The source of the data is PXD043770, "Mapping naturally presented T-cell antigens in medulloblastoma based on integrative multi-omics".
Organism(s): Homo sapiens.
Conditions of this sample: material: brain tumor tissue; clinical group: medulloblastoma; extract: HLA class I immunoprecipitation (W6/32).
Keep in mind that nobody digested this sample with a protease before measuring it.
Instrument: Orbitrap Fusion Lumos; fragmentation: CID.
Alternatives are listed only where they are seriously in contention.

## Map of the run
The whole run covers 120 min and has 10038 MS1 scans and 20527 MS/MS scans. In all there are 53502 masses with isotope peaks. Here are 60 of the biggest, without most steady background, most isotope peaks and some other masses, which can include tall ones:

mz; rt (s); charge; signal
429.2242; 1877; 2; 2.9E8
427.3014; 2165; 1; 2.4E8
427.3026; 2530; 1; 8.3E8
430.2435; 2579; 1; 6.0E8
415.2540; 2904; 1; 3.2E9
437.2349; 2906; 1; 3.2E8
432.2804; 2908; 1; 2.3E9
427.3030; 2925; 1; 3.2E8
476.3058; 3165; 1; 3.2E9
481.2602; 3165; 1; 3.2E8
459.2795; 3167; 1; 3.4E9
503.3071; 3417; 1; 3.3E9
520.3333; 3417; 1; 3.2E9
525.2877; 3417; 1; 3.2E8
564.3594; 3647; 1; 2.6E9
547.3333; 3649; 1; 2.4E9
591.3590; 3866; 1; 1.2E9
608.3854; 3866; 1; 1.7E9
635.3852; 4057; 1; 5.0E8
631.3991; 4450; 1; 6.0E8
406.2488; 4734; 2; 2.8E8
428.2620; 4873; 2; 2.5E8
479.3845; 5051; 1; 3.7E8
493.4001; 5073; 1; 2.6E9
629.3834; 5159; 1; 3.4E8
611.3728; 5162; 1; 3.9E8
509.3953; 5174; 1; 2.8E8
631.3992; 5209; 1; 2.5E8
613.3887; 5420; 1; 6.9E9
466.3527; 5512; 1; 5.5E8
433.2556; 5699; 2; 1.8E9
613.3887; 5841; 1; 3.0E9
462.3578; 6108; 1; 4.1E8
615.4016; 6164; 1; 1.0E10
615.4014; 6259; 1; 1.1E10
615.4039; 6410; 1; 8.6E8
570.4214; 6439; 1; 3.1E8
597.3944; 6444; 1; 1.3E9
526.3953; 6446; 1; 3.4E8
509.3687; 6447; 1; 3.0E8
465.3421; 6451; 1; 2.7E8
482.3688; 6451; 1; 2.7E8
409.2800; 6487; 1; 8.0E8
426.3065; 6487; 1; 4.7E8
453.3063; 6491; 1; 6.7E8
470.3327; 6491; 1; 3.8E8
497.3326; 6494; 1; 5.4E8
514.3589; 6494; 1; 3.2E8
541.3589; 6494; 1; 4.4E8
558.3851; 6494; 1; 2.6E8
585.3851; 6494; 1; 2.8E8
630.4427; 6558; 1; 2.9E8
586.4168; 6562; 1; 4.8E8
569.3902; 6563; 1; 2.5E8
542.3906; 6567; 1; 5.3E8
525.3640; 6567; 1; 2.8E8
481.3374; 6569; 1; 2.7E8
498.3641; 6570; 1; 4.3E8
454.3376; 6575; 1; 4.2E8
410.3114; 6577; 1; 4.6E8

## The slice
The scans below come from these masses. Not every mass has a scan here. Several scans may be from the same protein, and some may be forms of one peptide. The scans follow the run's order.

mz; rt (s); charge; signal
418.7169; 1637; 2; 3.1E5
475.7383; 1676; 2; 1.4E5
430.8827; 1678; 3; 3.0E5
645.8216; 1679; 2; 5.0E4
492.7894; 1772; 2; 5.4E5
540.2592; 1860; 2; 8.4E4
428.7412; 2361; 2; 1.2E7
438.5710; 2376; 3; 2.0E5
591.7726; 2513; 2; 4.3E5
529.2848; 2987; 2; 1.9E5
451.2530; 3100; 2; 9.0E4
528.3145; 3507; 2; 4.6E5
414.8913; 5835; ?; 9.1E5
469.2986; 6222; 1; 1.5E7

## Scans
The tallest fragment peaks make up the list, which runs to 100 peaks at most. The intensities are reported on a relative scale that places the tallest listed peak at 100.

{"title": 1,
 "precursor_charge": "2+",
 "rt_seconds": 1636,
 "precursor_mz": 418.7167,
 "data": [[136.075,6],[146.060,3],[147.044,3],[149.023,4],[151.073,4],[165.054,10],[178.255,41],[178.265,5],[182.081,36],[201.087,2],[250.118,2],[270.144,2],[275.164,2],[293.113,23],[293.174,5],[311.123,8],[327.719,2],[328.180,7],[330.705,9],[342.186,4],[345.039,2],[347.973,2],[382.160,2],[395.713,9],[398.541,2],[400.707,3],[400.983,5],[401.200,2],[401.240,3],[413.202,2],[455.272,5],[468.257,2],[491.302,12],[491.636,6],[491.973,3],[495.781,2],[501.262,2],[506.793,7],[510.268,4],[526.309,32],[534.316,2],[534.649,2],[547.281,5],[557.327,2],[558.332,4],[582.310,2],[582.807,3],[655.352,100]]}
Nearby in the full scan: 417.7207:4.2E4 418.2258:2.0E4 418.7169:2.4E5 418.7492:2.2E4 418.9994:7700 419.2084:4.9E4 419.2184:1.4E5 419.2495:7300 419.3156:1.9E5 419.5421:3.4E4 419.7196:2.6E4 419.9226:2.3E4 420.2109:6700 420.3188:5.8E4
Best match: GGARLAEY
Certainty: secure
Assigned peaks: 136.075 is imm(Y), 182.081 is y1, 201.087 is int AE, 293.113 is y2-H2O, 311.123 is y2, 328.180 is b7(2+), 342.186 is b4, 382.160 is y3, 455.272 is b5, 526.309 is b6, 655.352 is b7

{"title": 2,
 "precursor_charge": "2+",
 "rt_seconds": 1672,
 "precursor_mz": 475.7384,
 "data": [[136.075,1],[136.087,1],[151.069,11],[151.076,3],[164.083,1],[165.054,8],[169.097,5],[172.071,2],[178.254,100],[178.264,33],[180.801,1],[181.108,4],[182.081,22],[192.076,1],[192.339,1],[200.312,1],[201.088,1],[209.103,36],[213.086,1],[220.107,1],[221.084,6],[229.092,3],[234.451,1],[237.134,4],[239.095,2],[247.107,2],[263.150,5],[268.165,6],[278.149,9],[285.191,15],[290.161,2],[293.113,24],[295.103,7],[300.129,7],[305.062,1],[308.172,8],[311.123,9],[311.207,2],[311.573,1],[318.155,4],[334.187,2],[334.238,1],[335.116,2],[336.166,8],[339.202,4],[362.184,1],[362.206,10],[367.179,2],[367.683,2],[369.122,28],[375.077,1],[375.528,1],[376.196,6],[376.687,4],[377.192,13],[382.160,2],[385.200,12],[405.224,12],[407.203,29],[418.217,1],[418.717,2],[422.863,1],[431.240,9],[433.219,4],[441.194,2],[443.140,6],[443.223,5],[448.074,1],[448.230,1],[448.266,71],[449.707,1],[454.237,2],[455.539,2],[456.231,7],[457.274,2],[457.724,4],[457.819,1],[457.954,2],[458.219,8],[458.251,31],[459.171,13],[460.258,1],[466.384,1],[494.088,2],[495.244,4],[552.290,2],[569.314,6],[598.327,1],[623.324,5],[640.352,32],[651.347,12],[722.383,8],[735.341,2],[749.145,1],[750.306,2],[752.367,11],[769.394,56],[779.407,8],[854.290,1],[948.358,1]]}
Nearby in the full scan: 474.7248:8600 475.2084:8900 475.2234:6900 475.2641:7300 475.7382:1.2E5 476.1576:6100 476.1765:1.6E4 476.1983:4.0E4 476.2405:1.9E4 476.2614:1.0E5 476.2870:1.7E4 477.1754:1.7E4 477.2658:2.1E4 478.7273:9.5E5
Relative to scan 1, this peptide measures about 114.04 Da heavier. Recurring here: scan 1's y1, y2 and y3. Shifted by that mass, divided by the ion's charge: scan 1's b4 to 456.231 (b5 here), b5 to 569.314 (b6 here), b6 to 640.352 (b7 here), b7 to 769.394 (b8 here), b7(2+) to 385.200 (b8(2+) here).
Best match: NGGARLAEY
Certainty: secure
Assigned peaks: 136.075 is imm(Y), 172.071 is b2, 182.081 is y1, 220.107 is b5-NH3(2+), 229.092 is b3, 293.113 is y2-H2O, 300.129 is b4, 311.123 is y2, 376.196 is b8-H2O(2+), 376.687 is b8-NH3(2+), 382.160 is y3, 385.200 is b8(2+), 418.717 is y8(2+), 456.231 is b5, 495.244 is y4, 552.290 is b6-NH3, 569.314 is b6, 623.324 is b7-NH3, 640.352 is b7, 651.347 is y5, 722.383 is y6, 752.367 is b8-NH3, 769.394 is b8, 779.407 is y7

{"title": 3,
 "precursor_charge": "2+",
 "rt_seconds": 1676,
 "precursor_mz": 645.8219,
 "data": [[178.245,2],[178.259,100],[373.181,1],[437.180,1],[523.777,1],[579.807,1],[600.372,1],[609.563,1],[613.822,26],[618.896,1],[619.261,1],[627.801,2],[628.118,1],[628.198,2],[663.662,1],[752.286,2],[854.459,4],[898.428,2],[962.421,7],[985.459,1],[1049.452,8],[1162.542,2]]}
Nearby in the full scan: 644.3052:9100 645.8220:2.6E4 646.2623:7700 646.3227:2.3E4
Best match: KLSPLGEEM[+15.9949]RD
Certainty: probable
Assigned peaks: 373.181 is y3-CH4SO, 437.180 is y3, 613.822 is parent-CH4SO(2+), 752.286 is y6, 854.459 is b8, 898.428 is y8-CH4SO, 962.421 is y8, 985.459 is y9-CH4SO, 1049.452 is y9, 1162.542 is y10

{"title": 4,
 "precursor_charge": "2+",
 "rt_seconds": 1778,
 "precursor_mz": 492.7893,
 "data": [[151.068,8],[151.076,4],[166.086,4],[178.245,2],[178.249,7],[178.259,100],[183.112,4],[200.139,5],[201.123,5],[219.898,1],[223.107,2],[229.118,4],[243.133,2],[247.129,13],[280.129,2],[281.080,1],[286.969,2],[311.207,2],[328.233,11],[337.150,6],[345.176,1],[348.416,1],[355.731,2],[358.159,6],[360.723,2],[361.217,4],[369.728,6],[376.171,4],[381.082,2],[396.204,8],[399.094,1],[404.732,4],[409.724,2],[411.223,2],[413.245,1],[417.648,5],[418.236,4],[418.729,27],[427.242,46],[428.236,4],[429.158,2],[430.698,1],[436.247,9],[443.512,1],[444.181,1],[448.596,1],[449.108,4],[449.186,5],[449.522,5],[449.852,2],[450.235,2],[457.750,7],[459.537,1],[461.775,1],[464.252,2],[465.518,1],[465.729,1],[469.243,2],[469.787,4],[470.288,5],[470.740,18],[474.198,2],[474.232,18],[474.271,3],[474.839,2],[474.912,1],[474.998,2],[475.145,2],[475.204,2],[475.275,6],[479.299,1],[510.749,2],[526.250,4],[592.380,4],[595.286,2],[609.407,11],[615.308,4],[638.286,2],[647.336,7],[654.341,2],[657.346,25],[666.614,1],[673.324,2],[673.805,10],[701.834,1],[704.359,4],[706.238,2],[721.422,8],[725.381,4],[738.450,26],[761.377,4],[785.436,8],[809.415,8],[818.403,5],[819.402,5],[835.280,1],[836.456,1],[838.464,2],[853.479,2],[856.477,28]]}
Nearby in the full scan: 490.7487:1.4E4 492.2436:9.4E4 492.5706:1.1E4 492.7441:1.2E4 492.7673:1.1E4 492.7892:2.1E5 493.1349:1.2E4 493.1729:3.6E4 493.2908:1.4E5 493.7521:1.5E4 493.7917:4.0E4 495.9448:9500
Best match: KAKPALEDL
Certainty: secure
Assigned peaks: 183.112 is b2-NH3, 200.139 is b2, 229.118 is y2-H2O, 243.133 is int LE, 247.129 is y2, 311.207 is b3-NH3, 328.233 is b3, 358.159 is y3-H2O, 360.723 is b7-H2O(2+), 361.217 is b7-NH3(2+), 369.728 is b7(2+), 376.171 is y3, 411.223 is int PALE, 418.236 is b8-H2O(2+), 418.729 is b8-NH3(2+), 427.242 is b8(2+), 479.299 is b5-NH3, 526.250 is int PALED, 592.380 is b6-NH3, 609.407 is b6, 657.346 is y6, 721.422 is b7-NH3, 738.450 is b7, 785.436 is y7, 836.456 is b8-NH3, 838.464 is y8-H2O, 853.479 is b8, 856.477 is y8

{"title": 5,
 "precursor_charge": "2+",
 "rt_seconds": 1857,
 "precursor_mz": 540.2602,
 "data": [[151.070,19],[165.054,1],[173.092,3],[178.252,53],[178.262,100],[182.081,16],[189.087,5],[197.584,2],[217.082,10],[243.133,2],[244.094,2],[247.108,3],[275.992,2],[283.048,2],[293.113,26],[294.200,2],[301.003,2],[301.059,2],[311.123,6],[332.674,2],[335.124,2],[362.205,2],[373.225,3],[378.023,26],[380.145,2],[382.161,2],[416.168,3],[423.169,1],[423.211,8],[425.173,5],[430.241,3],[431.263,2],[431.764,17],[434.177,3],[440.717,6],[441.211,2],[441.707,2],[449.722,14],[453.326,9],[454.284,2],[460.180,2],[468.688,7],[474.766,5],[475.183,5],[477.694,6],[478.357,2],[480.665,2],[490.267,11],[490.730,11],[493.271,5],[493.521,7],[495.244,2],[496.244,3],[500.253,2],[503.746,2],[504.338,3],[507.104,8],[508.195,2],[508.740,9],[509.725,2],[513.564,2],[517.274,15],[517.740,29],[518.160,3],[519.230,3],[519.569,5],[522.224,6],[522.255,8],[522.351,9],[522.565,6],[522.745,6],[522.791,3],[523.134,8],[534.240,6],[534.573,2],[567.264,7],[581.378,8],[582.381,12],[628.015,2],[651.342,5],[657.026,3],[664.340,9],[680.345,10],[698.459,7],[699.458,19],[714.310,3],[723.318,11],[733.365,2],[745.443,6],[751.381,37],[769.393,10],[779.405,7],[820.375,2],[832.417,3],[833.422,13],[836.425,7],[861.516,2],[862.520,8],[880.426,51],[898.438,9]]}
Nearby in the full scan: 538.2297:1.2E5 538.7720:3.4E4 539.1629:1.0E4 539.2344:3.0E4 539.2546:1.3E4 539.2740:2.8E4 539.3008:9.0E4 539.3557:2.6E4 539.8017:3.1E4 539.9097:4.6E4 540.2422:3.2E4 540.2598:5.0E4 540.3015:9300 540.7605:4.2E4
Compared with scan 2, the neutral mass is about 129.04 Da heavier. Shared peaks include that scan's y1, y2, y3, y4, y5 and y7. Moved by the same mass, divided by the ion's charge: scan 2's b7 to 769.393 (b8 here), b8 to 898.438 (b9 here), b8(2+) to 449.722 (b9(2+) here).
Best match: ENGGARLAEY
Certainty: secure
Assigned peaks: 182.081 is y1, 244.094 is b2, 293.113 is y2-H2O, 311.123 is y2, 382.161 is y3, 440.717 is b9-H2O(2+), 441.211 is b9-NH3(2+), 449.722 is b9(2+), 495.244 is y4, 567.264 is b6-H2O, 651.342 is y5, 680.345 is b7-H2O, 751.381 is b8-H2O, 769.393 is b8, 779.405 is y7, 836.425 is y8, 880.426 is b9-H2O, 898.438 is b9

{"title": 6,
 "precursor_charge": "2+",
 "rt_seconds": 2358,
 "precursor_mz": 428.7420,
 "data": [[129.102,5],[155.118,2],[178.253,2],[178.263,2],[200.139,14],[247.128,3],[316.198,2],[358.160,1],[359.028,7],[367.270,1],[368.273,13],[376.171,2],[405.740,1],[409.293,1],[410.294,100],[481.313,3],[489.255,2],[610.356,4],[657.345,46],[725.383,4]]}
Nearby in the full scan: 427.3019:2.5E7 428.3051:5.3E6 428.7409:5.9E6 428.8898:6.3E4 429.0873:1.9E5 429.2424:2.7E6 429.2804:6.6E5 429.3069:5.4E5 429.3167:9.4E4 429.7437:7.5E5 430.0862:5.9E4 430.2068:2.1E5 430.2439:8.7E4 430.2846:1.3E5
Relative to scan 4, the neutral mass is about 128.09 Da lighter. Shared peaks include that scan's y2, y3 and y6. Shifted by that mass: scan 4's b3 to 200.139 (b2 here), b6 to 481.313 (b5 here), b7 to 610.356 (b6 here), b8 to 725.383 (b7 here).
Best match: AKPALEDL
Certainty: secure
Assigned peaks: 200.139 is b2, 247.128 is y2, 358.160 is y3-H2O, 376.171 is y3, 481.313 is b5, 489.255 is y4, 610.356 is b6, 657.345 is y6, 725.383 is b7

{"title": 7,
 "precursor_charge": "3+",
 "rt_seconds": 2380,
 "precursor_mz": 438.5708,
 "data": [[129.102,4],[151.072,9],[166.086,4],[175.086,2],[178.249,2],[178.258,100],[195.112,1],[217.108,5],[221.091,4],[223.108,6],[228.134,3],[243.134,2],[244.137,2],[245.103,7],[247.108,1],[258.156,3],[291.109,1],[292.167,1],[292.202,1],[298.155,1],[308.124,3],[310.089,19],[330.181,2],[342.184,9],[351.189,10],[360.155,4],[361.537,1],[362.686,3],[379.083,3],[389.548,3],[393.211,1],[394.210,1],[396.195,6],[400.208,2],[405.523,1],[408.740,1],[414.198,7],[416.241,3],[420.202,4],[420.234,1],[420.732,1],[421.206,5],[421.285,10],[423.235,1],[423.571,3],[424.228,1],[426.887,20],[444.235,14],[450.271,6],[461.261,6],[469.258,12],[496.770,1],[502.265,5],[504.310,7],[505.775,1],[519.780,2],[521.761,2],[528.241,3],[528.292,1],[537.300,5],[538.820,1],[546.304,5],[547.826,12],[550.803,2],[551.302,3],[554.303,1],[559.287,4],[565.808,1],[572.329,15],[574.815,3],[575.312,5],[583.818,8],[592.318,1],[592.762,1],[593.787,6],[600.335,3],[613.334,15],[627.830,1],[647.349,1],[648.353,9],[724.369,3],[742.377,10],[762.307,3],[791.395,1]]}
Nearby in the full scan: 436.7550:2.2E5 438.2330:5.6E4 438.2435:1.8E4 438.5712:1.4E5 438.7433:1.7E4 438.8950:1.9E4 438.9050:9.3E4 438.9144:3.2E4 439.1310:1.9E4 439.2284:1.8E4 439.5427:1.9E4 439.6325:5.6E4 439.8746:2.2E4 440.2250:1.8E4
Best match: RTWKEYKVGF
Certainty: secure
Assigned peaks: 166.086 is y1, 223.108 is y2, 258.156 is b2, 342.184 is b5-H2O(2+), 351.189 is b5(2+), 362.686 is y6-H2O(2+), 416.241 is a3, 421.206 is int KEY, 444.235 is b3, 450.271 is y4, 496.770 is b7(2+), 537.300 is b8-H2O(2+), 546.304 is b8(2+), 565.808 is b9-H2O(2+), 572.329 is b4, 574.815 is b9(2+), 613.334 is y5, 724.369 is y6-H2O, 742.377 is y6

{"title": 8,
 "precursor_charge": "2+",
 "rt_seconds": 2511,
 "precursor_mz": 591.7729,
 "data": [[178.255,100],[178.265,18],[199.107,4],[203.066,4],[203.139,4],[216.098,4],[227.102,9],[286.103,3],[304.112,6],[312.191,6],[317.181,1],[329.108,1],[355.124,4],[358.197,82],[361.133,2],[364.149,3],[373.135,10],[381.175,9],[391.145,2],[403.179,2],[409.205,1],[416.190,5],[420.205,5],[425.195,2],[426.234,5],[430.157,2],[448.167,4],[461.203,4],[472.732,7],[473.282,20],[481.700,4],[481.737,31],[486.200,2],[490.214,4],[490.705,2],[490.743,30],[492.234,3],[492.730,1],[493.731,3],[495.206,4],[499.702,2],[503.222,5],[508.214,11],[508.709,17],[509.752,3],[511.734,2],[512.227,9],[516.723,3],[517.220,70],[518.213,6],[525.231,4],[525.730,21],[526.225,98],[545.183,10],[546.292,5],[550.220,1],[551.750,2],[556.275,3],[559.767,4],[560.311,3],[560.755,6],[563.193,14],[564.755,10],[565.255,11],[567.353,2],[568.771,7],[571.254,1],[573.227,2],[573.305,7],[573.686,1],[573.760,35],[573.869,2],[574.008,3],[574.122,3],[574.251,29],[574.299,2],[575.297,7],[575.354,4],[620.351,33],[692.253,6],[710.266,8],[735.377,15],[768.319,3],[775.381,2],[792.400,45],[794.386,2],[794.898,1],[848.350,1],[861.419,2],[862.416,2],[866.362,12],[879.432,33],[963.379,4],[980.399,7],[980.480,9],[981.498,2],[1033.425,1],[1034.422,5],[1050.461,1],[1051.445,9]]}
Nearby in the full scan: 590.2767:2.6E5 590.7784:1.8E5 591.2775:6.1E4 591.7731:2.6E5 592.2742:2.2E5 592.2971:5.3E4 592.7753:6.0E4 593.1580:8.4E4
Best match: SDTSGDFRNAL
Certainty: secure
Assigned peaks: 203.066 is b2, 203.139 is y2, 286.103 is b3-H2O, 304.112 is b3, 317.181 is y3, 361.133 is int DTSG, 373.135 is b4-H2O, 391.145 is b4, 430.157 is b5-H2O, 448.167 is b5, 473.282 is y4, 481.700 is b9-H2O(2+), 481.737 is y9-H2O(2+), 490.705 is b9(2+), 490.743 is y9(2+), 517.220 is b10-H2O(2+), 526.225 is b10(2+), 545.183 is b6-H2O, 563.193 is b6, 620.351 is y5, 692.253 is b7-H2O, 710.266 is b7, 735.377 is y6, 792.400 is y7, 848.350 is b8-H2O, 861.419 is y8-H2O, 866.362 is b8, 879.432 is y8, 963.379 is b9-NH3, 980.399 is b9, 980.480 is y9, 1033.425 is b10-H2O, 1034.422 is b10-NH3, 1051.445 is b10

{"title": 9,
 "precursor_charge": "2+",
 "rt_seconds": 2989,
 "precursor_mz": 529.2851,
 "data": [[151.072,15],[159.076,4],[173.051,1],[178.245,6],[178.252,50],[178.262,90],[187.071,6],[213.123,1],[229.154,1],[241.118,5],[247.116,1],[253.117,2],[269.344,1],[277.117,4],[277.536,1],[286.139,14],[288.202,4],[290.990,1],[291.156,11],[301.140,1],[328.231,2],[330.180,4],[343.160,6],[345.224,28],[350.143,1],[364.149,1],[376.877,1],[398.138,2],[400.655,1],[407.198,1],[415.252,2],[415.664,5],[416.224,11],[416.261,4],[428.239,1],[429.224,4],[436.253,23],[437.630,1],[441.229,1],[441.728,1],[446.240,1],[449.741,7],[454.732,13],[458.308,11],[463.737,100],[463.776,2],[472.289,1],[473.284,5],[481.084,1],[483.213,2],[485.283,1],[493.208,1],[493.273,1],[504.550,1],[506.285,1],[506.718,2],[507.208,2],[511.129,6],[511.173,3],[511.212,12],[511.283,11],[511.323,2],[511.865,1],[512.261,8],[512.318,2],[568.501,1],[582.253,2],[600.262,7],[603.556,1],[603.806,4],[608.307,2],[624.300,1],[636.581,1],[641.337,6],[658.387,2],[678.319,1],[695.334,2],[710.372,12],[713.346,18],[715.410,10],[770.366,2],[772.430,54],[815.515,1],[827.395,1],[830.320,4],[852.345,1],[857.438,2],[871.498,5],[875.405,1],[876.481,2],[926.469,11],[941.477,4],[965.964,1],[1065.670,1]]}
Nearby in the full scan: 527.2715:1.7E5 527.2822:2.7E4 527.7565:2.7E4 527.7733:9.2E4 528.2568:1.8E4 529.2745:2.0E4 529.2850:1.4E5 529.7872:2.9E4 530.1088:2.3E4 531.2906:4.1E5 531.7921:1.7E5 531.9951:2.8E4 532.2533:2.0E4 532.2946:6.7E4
Best match: DAVGGEALGRL
Certainty: secure
Assigned peaks: 159.076 is a2, 187.071 is b2, 286.139 is b3, 288.202 is y2, 343.160 is b4, 345.224 is y3, 436.253 is y9(2+), 454.732 is b10-H2O(2+), 458.308 is y4, 463.737 is b10(2+), 511.212 is b6-H2O, 512.318 is y5-NH3, 582.253 is b7-H2O, 600.262 is b7, 658.387 is y6, 695.334 is b8-H2O, 713.346 is b8, 715.410 is y7, 770.366 is b9, 772.430 is y8, 871.498 is y9, 926.469 is b10

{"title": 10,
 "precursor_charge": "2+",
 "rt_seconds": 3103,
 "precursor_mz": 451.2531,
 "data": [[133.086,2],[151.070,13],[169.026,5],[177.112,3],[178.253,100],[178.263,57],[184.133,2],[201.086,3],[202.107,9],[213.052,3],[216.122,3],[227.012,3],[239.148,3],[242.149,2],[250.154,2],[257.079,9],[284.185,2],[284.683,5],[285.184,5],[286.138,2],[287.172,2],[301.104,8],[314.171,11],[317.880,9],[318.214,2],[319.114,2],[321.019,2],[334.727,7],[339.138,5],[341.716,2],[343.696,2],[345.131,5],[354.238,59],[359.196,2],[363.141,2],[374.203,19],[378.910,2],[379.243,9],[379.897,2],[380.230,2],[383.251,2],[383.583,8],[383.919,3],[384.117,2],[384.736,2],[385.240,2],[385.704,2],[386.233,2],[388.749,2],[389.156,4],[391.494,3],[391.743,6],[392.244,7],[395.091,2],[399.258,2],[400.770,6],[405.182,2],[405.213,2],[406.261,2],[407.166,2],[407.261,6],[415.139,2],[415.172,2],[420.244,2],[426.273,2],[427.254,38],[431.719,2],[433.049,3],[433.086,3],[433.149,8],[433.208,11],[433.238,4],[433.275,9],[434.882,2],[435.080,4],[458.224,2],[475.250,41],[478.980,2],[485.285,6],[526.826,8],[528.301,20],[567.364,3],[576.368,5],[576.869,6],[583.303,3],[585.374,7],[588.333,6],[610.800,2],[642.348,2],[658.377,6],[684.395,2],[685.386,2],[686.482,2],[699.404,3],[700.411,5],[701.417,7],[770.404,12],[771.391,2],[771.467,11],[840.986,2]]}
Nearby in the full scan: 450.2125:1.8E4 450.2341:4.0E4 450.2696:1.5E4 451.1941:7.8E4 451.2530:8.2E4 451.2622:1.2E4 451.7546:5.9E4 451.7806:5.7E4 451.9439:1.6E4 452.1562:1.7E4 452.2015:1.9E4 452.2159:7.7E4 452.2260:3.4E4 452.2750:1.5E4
Best match: AEIITNQI
Certainty: secure
Assigned peaks: 201.086 is b2, 242.149 is y2-H2O, 314.171 is b3, 374.203 is y3, 399.258 is a4, 427.254 is b4, 458.224 is y4-NH3, 475.250 is y4, 528.301 is b5, 588.333 is y5, 642.348 is b6, 684.395 is y6-NH3, 701.417 is y6, 770.404 is b7

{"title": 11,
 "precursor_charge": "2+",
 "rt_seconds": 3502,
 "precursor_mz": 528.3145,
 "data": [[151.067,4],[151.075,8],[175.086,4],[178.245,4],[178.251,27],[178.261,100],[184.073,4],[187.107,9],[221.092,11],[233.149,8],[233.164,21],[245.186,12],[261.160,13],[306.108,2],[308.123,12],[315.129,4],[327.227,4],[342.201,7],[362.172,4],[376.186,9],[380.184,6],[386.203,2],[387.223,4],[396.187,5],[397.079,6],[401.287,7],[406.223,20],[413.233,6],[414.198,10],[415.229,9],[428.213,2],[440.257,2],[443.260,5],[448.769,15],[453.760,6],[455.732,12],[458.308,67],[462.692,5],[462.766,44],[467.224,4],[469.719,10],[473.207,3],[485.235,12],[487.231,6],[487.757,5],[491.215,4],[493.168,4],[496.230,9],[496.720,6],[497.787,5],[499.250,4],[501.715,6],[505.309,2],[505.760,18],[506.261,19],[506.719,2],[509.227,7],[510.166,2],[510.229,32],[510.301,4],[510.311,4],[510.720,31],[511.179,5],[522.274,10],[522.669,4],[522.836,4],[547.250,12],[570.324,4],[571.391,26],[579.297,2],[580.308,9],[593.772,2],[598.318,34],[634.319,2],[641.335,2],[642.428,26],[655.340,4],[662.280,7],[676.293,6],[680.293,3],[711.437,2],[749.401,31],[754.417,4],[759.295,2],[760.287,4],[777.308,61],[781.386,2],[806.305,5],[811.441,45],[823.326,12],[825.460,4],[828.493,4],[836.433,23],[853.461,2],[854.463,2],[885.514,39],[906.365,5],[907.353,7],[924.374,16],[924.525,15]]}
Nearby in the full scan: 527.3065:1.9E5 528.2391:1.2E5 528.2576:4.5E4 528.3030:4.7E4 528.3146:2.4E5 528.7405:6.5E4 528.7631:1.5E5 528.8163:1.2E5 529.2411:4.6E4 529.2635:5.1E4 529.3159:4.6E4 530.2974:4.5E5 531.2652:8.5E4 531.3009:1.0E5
Best match: AVGGEALGRLL
Certainty: secure
Assigned peaks: 245.186 is y2, 315.129 is int GGEA, 386.203 is a5, 396.187 is b5-H2O, 401.287 is y3, 406.223 is b9(2+), 414.198 is b5, 443.260 is y9(2+), 453.760 is b10-H2O(2+), 458.308 is y4, 462.766 is b10(2+), 467.224 is b6-H2O, 485.235 is b6, 570.324 is a7, 571.391 is y5, 580.308 is b7-H2O, 598.318 is b7, 642.428 is y6, 655.340 is b8, 811.441 is b9, 828.493 is y8, 885.514 is y9, 924.525 is b10

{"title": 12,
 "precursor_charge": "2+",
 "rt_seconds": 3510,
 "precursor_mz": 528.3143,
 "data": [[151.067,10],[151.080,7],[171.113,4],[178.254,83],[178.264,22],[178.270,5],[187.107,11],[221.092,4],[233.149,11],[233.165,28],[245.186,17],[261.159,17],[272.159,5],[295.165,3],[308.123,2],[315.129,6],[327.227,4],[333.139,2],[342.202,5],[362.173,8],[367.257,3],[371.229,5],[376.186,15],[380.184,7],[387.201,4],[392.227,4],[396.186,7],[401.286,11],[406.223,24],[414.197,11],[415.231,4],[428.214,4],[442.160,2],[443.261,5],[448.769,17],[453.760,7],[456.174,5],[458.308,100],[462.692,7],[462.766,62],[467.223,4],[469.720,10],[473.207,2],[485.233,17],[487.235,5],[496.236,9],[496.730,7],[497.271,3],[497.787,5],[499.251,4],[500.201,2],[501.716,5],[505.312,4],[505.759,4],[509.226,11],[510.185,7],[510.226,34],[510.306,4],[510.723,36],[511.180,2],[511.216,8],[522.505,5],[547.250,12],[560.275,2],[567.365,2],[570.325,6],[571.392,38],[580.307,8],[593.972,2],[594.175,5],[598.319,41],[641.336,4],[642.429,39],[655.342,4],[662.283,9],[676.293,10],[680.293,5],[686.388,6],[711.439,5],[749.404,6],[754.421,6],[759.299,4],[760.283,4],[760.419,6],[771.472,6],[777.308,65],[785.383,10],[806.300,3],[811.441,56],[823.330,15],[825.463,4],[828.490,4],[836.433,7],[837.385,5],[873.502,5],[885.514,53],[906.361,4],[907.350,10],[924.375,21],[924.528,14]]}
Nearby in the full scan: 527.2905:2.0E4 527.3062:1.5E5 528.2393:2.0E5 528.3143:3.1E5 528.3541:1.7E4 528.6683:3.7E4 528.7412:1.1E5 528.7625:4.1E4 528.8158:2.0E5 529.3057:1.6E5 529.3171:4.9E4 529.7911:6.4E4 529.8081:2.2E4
The same precursor as scan 11 and at about the same time. Shared peaks include scan 11's y2, y3, y4, y5, y6, y8, y9 and y9(2+).
Best match: AVGGEALGRLL
Certainty: secure
Assigned peaks: 171.113 is b2, 245.186 is y2, 315.129 is int GGEA, 396.186 is b5-H2O, 401.286 is y3, 406.223 is b9(2+), 414.197 is b5, 443.261 is y9(2+), 453.760 is b10-H2O(2+), 458.308 is y4, 462.766 is b10(2+), 467.223 is b6-H2O, 485.233 is b6, 570.325 is a7, 571.392 is y5, 580.307 is b7-H2O, 598.319 is b7, 642.429 is y6, 655.342 is b8, 771.472 is y7, 811.441 is b9, 828.490 is y8, 885.514 is y9, 924.528 is b10
Likely interfering peptide: FLDGNEM[+15.9949]TL (2+), giving 233.149 is y2, 261.159 is b2, 376.186 is b3, 380.184 is y3, 509.226 is y4, 547.250 is b5, 676.293 is b6, 680.293 is y6, 823.330 is b7, 924.375 is b8

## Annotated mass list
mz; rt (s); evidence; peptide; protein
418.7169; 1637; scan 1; GGARLAEY; APOA1
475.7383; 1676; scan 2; NGGARLAEY; APOA1
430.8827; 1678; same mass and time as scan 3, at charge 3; KLSPLGEEM[+15.9949]RD; APOA1
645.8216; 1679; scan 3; KLSPLGEEM[+15.9949]RD; APOA1
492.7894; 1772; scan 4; KAKPALEDL; APOA1
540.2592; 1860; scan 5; ENGGARLAEY; APOA1
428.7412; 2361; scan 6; AKPALEDL; APOA1
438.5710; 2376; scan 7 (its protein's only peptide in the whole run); RTWKEYKVGF; ANGPT2 (rests on one peptide)
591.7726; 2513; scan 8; SDTSGDFRNAL; ANXA1
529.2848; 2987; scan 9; DAVGGEALGRL; HBD (or a close relative)
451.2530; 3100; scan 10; AEIITNQI; NR3C1
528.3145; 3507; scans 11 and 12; AVGGEALGRLL; HBD (or a close relative)
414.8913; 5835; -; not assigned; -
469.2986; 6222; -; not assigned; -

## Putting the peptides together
- Scans 1, 2, 3, 4, 5 and 6: 6 peptides of Apolipoprotein A-I (APOA1, P02647). These scans cover residues 164-174, 207-216 and 230-238 of its 267 residues.
- Scans 9, 11 and 12: 2 peptides of Hemoglobin subunit delta (HBD, P02042). These scans cover residues 22-33 of its 147 residues.